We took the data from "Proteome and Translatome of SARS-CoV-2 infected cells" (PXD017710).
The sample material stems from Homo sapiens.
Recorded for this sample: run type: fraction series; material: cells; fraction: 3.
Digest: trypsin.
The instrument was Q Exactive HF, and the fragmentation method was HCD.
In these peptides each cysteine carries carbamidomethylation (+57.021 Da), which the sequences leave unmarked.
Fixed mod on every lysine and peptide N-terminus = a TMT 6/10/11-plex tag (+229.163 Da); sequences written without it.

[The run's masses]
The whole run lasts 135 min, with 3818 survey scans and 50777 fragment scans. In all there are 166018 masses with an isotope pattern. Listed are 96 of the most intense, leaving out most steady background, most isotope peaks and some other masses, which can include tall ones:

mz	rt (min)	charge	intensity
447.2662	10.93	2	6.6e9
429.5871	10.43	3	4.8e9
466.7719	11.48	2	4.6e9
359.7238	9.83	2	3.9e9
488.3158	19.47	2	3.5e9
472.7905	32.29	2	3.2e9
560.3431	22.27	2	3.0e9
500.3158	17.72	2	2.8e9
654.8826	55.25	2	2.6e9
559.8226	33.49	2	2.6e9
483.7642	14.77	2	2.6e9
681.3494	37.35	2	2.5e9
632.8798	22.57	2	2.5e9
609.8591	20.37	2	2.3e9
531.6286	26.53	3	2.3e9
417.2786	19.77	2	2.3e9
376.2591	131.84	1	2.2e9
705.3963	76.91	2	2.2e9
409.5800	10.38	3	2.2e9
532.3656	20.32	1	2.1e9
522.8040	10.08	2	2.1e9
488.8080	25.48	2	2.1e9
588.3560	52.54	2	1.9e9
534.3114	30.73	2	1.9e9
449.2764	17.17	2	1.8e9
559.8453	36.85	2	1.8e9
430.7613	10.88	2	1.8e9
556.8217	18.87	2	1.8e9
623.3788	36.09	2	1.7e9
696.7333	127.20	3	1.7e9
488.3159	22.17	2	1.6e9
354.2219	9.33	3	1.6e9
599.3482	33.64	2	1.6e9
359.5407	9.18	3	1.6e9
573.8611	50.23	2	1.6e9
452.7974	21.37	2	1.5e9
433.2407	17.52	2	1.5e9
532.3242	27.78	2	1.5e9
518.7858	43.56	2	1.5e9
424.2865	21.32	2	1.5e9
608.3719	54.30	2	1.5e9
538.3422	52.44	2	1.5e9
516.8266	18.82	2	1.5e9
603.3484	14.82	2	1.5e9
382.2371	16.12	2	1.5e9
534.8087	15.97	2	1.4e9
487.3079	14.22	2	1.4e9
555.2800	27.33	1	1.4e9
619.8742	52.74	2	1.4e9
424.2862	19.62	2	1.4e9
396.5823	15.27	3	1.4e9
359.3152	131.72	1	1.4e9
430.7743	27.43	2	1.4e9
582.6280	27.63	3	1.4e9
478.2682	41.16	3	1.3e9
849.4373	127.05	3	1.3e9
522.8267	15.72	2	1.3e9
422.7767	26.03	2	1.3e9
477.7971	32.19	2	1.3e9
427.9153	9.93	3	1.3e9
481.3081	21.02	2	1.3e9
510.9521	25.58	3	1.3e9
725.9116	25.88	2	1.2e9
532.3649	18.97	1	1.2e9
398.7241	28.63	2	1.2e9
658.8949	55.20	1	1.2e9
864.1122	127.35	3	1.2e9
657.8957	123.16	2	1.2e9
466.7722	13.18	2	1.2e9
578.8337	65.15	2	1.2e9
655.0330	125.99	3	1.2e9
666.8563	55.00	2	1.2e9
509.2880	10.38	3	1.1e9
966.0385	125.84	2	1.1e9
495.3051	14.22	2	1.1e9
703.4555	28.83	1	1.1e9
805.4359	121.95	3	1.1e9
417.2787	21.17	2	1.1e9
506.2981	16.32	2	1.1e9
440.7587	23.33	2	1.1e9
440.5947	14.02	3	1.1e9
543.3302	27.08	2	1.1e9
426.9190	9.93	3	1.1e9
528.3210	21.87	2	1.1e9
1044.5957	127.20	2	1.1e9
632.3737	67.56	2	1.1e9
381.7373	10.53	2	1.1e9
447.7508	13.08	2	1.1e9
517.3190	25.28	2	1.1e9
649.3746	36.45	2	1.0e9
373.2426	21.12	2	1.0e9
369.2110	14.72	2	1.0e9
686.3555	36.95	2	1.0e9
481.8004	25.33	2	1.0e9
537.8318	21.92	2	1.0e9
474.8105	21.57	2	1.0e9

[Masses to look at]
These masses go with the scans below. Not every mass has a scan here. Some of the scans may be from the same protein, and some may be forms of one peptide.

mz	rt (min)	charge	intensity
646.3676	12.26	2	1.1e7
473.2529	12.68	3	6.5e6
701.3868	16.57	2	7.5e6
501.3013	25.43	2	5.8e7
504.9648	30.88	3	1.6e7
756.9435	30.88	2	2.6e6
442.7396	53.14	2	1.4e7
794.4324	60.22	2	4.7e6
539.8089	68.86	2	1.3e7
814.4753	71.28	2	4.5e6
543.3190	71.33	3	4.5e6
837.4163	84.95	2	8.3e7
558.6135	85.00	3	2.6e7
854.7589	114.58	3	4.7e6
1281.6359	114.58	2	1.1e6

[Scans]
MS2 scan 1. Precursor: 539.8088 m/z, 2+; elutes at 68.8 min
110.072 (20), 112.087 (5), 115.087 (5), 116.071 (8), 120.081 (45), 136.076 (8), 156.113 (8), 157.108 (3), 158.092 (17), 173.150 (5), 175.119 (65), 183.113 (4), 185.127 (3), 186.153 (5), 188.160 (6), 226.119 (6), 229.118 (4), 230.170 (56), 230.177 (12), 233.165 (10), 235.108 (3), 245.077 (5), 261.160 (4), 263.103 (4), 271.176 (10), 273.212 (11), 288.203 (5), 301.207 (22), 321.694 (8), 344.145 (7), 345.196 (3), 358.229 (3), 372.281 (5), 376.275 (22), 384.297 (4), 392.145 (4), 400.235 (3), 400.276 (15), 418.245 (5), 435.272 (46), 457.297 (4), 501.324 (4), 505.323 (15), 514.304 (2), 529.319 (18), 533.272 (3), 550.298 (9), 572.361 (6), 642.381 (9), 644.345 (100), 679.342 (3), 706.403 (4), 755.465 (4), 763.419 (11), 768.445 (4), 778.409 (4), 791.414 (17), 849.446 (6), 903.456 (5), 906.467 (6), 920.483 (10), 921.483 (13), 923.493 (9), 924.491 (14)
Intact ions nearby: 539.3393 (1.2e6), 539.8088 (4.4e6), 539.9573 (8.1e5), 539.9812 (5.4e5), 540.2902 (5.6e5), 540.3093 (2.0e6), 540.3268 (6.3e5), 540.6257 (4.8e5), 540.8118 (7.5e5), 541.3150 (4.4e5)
Best match: AVEDFLR
Conf.: confident, 99%
Alternatives: -
Assigned peaks: 644.345 = b4, 175.119 = y1, 230.170 = cleaved tag, 435.272 = y3, 120.081 = immonium F, 301.207 = b1, 529.319 = b3, 791.414 = b5, 158.092 = y1-NH3, 400.276 = b2, 763.419 = a5, 273.212 = a1, 233.165 = internal-FL-CO, 271.176 = y2-NH3, 550.298 = y4, 344.145 = internal-VED, 112.087 = immonium R-NH3, 372.281 = a2, 245.077 = internal-ED, 418.245 = y3-NH3, 288.203 = y2, 778.409 = y6, 501.324 = a3, 263.103 = internal-DF, 392.145 = internal-EDF, 229.118 = internal-VE, 261.160 = internal-FL, 235.108 = internal-DF-CO, 533.272 = y4-NH3, 679.342 = y5, 157.108 = y1-H2O

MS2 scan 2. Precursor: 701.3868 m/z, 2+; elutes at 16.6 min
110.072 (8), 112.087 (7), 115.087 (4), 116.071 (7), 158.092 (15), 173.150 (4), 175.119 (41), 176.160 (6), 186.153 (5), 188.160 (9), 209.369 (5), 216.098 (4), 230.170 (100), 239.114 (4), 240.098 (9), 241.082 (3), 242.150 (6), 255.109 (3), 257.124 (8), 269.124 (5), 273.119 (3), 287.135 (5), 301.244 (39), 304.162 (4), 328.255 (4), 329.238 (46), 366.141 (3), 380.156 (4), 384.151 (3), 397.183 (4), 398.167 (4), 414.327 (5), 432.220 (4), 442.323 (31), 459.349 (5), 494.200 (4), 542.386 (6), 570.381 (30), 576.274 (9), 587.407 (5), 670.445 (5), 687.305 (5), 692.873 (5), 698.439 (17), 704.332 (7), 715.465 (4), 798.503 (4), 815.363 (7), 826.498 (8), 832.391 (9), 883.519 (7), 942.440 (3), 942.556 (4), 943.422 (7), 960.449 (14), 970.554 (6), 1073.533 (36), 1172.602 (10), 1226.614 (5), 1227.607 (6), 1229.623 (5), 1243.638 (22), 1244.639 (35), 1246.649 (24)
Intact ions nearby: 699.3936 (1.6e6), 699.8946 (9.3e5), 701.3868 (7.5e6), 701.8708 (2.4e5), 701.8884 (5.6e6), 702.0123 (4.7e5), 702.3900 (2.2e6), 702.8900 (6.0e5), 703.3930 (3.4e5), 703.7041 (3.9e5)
Best match: VLQQQGSQER
Conf.: confident, 99%
Alternatives: -
Assigned peaks: 230.170 = cleaved tag, 329.238 = b1, 175.119 = y1, 301.244 = a1, 1073.533 = y9, 442.323 = b2, 570.381 = b3, 698.439 = b4, 158.092 = y1-NH3, 960.449 = y8, 576.274 = y5, 832.391 = y7, 257.124 = internal-QQ, 826.498 = b5, 815.363 = y7-NH3, 883.519 = b6, 704.332 = y6, 943.422 = y8-NH3, 112.087 = immonium R-NH3, 242.150 = internal-LQ, 970.554 = b7, 542.386 = a3, 692.873 = precursor-NH3++, 670.445 = a4, 687.305 = y6-NH3, 287.135 = y2-NH3, 414.327 = a2, 942.556 = a7, 304.162 = y2, 216.098 = internal-SQ, 798.503 = a5, 432.220 = y3, 273.119 = internal-QGS, 255.109 = internal-QGS-H2O, 942.440 = y8-H2O

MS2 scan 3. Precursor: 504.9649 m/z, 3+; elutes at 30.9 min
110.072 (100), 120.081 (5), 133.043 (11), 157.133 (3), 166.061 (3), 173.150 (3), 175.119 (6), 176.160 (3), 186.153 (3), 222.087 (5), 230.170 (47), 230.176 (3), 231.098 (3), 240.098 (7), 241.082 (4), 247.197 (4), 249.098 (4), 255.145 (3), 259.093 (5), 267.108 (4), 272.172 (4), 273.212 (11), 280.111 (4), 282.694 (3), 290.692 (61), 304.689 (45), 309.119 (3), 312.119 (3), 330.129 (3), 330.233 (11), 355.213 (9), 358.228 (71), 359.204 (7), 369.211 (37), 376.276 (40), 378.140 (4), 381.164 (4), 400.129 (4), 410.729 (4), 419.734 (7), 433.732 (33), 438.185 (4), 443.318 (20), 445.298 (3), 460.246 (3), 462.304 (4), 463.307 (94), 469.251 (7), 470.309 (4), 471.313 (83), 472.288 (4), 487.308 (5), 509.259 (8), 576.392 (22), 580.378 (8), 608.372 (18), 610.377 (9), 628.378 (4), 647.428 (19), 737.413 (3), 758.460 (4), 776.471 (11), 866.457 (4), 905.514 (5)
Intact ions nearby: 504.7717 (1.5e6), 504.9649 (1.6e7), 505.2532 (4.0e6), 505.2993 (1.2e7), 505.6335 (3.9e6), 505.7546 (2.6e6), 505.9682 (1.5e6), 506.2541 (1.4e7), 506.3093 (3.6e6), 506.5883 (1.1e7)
Best match: QIHEEALSK
Conf.: confident, 99%
Alternatives: -
Assigned peaks: 110.072 = immonium H, 463.307 = y2, 471.313 = b2, 358.228 = b1, 230.170 = cleaved tag, 304.689 = b3++, 376.276 = y1, 369.211 = b4++, 433.732 = b5++, 576.392 = y3, 443.318 = a2, 647.428 = y4, 608.372 = b3, 330.233 = a1, 776.471 = y5, 580.378 = a3, 469.251 = b6++, 259.093 = internal-EE, 905.514 = y6, 866.457 = b5, 267.108 = internal-HE, 758.460 = y5-H2O, 249.098 = internal-HE-H2O, 241.082 = internal-EE-H2O, 312.119 = internal-EEA-H2O, 737.413 = b4, 231.098 = internal-EE-CO, 460.246 = b6-H2O++, 445.298 = y2-H2O, 330.129 = internal-EEA

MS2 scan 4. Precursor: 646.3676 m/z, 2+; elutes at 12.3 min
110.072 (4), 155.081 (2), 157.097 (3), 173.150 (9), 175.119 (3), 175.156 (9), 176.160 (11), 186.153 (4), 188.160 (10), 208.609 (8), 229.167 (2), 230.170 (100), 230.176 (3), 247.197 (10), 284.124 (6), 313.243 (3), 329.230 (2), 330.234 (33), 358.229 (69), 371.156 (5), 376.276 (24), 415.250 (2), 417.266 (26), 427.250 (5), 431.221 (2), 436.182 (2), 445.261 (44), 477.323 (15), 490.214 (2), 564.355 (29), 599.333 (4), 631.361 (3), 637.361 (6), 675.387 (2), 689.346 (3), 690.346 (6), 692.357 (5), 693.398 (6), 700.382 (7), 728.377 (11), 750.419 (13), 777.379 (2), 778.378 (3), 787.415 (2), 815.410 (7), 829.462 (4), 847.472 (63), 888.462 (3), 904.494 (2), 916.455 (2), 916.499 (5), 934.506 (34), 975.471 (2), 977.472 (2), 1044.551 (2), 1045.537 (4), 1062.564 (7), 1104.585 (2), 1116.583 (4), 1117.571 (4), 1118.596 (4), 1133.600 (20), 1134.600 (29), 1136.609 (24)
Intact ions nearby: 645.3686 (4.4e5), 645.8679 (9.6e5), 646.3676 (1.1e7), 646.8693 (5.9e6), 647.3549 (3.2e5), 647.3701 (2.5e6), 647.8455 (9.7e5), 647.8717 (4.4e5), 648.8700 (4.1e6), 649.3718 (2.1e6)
Best match: QSPGESTK
Conf.: confident, 99%
Alternatives: -
Assigned peaks: 230.170 = cleaved tag, 358.229 = b1, 847.472 = y6, 445.261 = b2, 934.506 = y7, 330.234 = a1, 564.355 = y3, 417.266 = a2, 376.276 = y1, 477.323 = y2, 750.419 = y5, 728.377 = b5, 700.382 = a5, 815.410 = b6, 637.361 = precursor-H2O++, 693.398 = y4, 284.124 = internal-PGE, 371.156 = internal-SPGE, 916.499 = y7-H2O, 427.250 = b2-H2O, 829.462 = y6-H2O, 599.333 = b4, 888.462 = a7, 675.387 = y4-H2O, 916.455 = b7, 155.081 = internal-PG, 787.415 = a6

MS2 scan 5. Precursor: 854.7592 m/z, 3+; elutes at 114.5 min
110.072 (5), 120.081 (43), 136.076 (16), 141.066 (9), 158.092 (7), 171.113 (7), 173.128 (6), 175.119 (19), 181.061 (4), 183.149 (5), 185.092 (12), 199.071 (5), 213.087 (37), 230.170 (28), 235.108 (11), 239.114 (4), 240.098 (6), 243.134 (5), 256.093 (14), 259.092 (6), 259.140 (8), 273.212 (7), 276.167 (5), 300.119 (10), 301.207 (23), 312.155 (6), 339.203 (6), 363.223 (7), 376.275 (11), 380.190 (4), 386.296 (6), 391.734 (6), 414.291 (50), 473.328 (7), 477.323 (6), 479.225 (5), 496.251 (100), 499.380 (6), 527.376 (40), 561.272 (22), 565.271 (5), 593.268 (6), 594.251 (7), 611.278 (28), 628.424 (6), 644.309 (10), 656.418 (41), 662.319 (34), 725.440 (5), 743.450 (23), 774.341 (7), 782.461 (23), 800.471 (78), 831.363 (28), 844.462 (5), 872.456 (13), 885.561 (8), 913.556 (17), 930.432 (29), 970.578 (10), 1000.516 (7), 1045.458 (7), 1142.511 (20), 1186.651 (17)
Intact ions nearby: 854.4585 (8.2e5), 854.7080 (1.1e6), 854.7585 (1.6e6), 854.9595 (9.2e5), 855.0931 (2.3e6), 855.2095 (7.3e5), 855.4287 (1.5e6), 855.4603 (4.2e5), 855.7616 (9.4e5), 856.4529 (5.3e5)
Best match: ALIESGLGTDFSPDVGYN[+0.9840]GYTR
Conf.: confident, 99%
Alternatives: -
Assigned peaks: 496.251 = y4, 800.471 = b6, 414.291 = b2, 120.081 = immonium F, 656.418 = b4, 527.376 = b3, 213.087 = internal-PD, 930.432 = y8, 230.170 = cleaved tag, 611.278 = y5, 831.363 = y7, 301.207 = b1, 782.461 = b6-H2O, 743.450 = b5, 1142.511 = y10, 175.119 = y1, 913.556 = b7, 1186.651 = b10, 136.076 = immonium Y, 185.092 = internal-SP, 235.108 = internal-FS, 300.119 = internal-SPD, 970.578 = b8, 885.561 = a7, 259.140 = y2-NH3, 1045.458 = y9, 171.113 = internal-GL, 594.251 = y5-NH3, 774.341 = y6, 273.212 = a1, 158.092 = y1-NH3, 386.296 = a2, 312.155 = internal-PDV, 628.424 = a4, 499.380 = a3, 593.268 = y5-H2O, 725.440 = b5-H2O, 479.225 = y4-NH3, 276.167 = y2, 243.134 = internal-IE

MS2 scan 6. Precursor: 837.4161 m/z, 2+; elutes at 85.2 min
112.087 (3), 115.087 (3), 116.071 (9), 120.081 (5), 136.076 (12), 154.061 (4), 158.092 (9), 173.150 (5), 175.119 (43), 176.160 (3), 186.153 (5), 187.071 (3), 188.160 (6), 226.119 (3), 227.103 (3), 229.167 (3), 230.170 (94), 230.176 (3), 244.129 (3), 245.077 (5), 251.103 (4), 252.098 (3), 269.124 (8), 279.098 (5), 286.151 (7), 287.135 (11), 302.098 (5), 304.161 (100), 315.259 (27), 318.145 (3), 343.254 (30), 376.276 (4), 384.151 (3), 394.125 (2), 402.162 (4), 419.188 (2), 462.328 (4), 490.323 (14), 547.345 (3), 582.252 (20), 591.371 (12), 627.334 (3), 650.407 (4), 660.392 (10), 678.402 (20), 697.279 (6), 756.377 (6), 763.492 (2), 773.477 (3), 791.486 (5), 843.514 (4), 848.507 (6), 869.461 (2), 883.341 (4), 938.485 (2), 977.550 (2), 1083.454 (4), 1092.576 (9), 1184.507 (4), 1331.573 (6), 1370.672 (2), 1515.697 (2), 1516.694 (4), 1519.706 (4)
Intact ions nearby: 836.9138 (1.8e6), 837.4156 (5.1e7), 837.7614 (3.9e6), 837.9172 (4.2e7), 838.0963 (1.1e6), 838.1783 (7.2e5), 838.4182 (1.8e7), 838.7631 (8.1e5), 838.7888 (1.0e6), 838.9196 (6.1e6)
Best match: IFTSIGEDYDER
Conf.: confident, 99%
Alternatives: -
Assigned peaks: 304.161 = y2, 230.170 = cleaved tag, 175.119 = y1, 343.254 = b1, 315.259 = a1, 678.402 = b4, 582.252 = y4, 490.323 = b2, 136.076 = immonium Y, 591.371 = b3, 287.135 = y2-NH3, 660.392 = b4-H2O, 158.092 = y1-NH3, 1092.576 = b8, 286.151 = y2-H2O, 1331.573 = y11, 697.279 = y5, 848.507 = b6, 120.081 = immonium F, 279.098 = internal-DY, 245.077 = internal-ED, 791.486 = b5, 302.098 = internal-GED, 650.407 = a4, 1184.507 = y10, 883.341 = y7, 402.162 = y3-NH3, 251.103 = internal-DY-CO, 1083.454 = y9, 462.328 = a2, 187.071 = internal-GE, 773.477 = b5-H2O, 112.087 = immonium R-NH3, 1370.672 = b10, 763.492 = a5, 419.188 = y3, 977.550 = b7, 394.125 = internal-DYD

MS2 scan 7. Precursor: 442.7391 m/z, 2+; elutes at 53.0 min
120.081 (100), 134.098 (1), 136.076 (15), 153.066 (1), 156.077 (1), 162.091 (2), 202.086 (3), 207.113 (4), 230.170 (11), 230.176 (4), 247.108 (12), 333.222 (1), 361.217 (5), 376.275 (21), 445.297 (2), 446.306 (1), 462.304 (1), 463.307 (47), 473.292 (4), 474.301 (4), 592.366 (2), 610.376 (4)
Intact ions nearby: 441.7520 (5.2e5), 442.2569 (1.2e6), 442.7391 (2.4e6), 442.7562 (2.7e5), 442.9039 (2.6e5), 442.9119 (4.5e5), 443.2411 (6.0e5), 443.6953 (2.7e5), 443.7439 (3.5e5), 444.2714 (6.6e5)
Best match: no reliable match

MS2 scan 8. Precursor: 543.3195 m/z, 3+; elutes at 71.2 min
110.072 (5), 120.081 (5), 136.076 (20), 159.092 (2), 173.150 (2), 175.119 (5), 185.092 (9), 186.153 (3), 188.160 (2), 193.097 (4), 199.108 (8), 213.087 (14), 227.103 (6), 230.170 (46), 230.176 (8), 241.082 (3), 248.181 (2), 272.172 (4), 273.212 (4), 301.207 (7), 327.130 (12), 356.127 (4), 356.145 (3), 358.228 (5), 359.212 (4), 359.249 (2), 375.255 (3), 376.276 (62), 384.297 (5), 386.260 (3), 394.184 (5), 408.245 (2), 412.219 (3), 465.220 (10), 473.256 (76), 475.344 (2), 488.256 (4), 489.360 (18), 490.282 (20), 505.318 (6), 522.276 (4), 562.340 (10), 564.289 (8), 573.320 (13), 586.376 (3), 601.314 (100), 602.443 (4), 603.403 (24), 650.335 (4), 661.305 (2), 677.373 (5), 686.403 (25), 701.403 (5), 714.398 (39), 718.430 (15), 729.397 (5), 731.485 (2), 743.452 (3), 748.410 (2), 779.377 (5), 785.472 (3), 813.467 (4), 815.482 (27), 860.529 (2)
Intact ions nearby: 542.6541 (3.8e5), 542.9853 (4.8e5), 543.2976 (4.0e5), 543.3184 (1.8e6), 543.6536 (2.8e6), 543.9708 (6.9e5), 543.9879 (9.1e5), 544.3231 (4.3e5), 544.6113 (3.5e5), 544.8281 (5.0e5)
Best match: AGDQLVPDNLK
Conf.: confident, 99%
Alternatives: -
Assigned peaks: 601.314 = b4, 473.256 = b3, 376.276 = y1, 230.170 = cleaved tag, 714.398 = b5, 815.482 = y5, 686.403 = a5, 603.403 = y3, 489.360 = y2, 718.430 = y4, 213.087 = internal-PD, 573.320 = a4, 327.130 = internal-PDN, 185.092 = internal-PD-CO, 301.207 = b1, 505.318 = y7-H2O++, 358.228 = b2, 701.403 = y4-NH3, 813.467 = b6, 273.212 = a1, 586.376 = y3-NH3, 785.472 = a6, 359.249 = y1-NH3, 408.245 = y5++

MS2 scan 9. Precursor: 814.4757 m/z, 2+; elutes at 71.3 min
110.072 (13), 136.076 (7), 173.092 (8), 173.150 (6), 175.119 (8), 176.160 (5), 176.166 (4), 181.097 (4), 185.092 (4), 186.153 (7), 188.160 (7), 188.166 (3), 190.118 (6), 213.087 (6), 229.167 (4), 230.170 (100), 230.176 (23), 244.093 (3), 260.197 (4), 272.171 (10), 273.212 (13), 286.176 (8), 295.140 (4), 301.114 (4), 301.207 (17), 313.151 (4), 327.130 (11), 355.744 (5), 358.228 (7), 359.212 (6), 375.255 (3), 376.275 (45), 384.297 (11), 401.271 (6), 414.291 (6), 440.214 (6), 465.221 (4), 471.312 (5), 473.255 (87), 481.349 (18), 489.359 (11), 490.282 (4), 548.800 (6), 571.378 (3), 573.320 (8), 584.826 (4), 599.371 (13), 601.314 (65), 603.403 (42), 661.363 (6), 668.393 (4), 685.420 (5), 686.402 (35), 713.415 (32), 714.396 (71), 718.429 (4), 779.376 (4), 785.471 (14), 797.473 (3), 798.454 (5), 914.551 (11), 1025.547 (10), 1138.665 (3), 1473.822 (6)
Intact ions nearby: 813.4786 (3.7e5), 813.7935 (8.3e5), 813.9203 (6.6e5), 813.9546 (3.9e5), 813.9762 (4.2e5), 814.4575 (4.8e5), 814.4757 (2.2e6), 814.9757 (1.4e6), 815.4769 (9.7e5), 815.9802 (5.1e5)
Same neutral mass as scan 8, at another charge and at about the same time. Recurring here: scan 8's b2, b3, b4, b5, y1, y2, y3 and y4.
Best match: AGDQLVPDNLK
Conf.: confident, 99%
Alternatives: -
Assigned peaks: 230.170 = cleaved tag, 473.255 = b3, 714.396 = b5, 601.314 = b4, 376.275 = y1, 603.403 = y3, 686.402 = a5, 301.207 = b1, 273.212 = a1, 914.551 = y6, 327.130 = internal-PDN, 489.359 = y2, 1025.547 = b8, 573.320 = a4, 358.228 = b2, 440.214 = internal-PDNL, 213.087 = internal-PD, 798.454 = y5-NH3, 718.429 = y4, 301.114 = internal-GDQ, 185.092 = internal-PD-CO, 797.473 = y5-H2O, 1138.665 = y8-NH3, 244.093 = internal-DQ

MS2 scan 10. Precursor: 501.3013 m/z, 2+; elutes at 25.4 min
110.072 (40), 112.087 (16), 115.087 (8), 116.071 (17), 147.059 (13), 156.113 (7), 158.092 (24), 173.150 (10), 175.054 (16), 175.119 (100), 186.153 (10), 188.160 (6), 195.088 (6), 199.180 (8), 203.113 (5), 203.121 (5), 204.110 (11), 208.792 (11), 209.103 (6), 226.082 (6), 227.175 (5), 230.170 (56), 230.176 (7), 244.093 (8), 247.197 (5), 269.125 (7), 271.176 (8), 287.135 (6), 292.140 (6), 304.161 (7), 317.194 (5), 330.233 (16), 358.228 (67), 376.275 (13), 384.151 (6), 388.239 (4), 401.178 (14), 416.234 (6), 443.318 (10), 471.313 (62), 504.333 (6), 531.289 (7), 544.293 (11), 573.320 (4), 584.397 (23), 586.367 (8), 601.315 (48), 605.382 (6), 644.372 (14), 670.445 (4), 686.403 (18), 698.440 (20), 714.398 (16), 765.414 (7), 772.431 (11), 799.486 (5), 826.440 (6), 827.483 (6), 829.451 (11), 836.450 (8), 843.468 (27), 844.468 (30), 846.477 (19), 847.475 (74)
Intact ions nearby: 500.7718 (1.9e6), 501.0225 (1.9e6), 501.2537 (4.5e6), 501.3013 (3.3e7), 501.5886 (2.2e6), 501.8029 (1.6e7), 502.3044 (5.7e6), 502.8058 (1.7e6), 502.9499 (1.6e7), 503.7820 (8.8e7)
Best match: GEQGLLR
Conf.: leaning, 65%
Alternatives: -
Assigned peaks: 175.119 = y1, 230.170 = cleaved tag, 601.315 = b4, 158.092 = y1-NH3, 686.403 = a5, 714.398 = b5, 112.087 = immonium R-NH3, 544.293 = b3, 271.176 = y2-NH3, 586.367 = y5, 827.483 = b6, 416.234 = b2, 799.486 = a6, 388.239 = a2, 573.320 = a4

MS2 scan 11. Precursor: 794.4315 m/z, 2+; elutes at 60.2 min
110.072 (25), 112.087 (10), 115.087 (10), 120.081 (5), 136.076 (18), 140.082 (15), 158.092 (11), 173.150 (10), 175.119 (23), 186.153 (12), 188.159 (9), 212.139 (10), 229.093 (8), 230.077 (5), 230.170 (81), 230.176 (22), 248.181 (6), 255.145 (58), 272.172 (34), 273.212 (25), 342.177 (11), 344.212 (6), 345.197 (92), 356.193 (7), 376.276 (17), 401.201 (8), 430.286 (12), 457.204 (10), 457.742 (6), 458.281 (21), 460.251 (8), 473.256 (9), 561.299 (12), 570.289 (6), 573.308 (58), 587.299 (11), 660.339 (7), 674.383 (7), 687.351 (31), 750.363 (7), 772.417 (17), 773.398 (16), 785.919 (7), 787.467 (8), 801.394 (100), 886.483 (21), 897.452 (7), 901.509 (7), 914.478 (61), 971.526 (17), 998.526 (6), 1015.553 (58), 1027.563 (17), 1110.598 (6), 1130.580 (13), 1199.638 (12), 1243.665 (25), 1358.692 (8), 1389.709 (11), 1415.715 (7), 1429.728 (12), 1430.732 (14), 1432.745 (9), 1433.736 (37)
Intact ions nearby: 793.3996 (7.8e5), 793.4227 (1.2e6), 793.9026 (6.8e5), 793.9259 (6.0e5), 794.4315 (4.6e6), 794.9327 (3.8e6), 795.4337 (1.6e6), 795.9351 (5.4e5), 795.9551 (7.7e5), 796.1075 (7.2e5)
Best match: DIDNNLITSTPR
Conf.: confident, 99%
Alternatives: -
Assigned peaks: 801.394 = b5, 345.197 = b1, 230.170 = cleaved tag, 914.478 = b6, 255.145 = y2-NH3, 573.308 = b3, 1015.553 = y9, 272.172 = y2, 687.351 = b4, 1243.665 = y11, 175.119 = y1, 886.483 = a6, 458.281 = b2, 1027.563 = b7, 773.398 = a5, 1130.580 = y10, 430.286 = a2, 561.299 = y5, 342.177 = internal-NNL, 158.092 = y1-NH3, 457.204 = internal-IDNN, 112.087 = immonium R-NH3, 460.251 = y4, 229.093 = internal-NN, 787.467 = y7, 901.509 = y8, 785.919 = precursor-NH3++, 674.383 = y6, 897.452 = b6-NH3, 356.193 = y3-NH3, 998.526 = y9-NH3, 1110.598 = b8-H2O, 230.077 = internal-DN

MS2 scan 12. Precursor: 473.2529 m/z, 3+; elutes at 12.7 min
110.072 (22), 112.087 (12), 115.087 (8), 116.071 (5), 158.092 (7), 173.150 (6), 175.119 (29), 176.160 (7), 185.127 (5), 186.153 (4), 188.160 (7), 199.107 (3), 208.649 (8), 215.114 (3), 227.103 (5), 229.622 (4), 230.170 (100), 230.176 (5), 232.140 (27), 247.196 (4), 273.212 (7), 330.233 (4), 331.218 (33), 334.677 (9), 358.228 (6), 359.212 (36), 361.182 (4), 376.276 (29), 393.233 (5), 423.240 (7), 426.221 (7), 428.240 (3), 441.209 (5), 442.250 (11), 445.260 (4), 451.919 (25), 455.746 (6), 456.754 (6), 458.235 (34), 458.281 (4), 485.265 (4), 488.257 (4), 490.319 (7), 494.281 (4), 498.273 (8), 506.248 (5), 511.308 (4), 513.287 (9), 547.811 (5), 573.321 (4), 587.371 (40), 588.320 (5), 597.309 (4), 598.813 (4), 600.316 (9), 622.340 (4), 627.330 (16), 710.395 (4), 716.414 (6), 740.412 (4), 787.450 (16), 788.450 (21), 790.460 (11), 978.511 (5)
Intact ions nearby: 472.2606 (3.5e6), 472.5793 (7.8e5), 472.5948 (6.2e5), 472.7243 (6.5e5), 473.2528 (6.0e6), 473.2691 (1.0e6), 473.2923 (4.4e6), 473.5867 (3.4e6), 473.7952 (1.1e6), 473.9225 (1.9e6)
Best match: EM[+15.9949]ANLRPEGR
Conf.: confident, 99%
Alternatives: -
Assigned peaks: 230.170 = cleaved tag, 359.212 = b1, 458.235 = y4, 331.218 = a1, 175.119 = y1, 232.140 = y2, 451.919 = precursor-CH4SO+++, 627.330 = b4-CH4SO, 112.087 = immonium R-NH3, 442.250 = b2-CH4SO, 513.287 = b3-CH4SO, 158.092 = y1-NH3, 456.754 = y8++, 441.209 = y4-NH3, 506.248 = b2, 740.412 = b5-CH4SO, 361.182 = y3, 229.622 = y4++, 597.309 = y5-NH3, 710.395 = y6-NH3, 215.114 = y2-NH3

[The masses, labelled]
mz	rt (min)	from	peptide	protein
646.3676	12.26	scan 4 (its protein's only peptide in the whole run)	QSPGESTK	SLCO2B1 (rests on one peptide)
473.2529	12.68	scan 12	EM[+15.9949]ANLRPEGR	RAB3GAP1
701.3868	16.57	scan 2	VLQQQGSQER	C11orf52
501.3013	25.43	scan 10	GEQGLLR (uncertain)	TPD52 (or a close relative), if the peptide is right
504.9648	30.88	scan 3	QIHEEALSK	PITRM1
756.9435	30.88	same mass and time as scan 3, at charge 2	QIHEEALSK	PITRM1
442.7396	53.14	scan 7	no label	-
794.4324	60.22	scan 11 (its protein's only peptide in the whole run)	DIDNNLITSTPR	CTDSPL2 (rests on one peptide)
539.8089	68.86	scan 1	AVEDFLR	PITRM1
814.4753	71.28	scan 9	AGDQLVPDNLK	RAB3GAP1
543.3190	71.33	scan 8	AGDQLVPDNLK	RAB3GAP1
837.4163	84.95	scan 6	IFTSIGEDYDER	PHB1
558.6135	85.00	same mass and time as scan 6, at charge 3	IFTSIGEDYDER	PHB1
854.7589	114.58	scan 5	ALIESGLGTDFSPDVGYN[+0.9840]GYTR	PITRM1
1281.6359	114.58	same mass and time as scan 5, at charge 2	ALIESGLGTDFSPDVGYN[+0.9840]GYTR	PITRM1

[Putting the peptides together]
- Scans 1, 3 and 5: 3 peptides of Presequence protease, mitochondrial (PITRM1, Q5JRX3). These scans cover residues 279-287, 364-385 and 795-801 of its 1037 residues.
- Scans 8, 9 and 12: 2 peptides of Rab3 GTPase-activating protein catalytic subunit (RAB3GAP1, Q15042). These scans cover residues 552-562 and 610-619 of its 981 residues.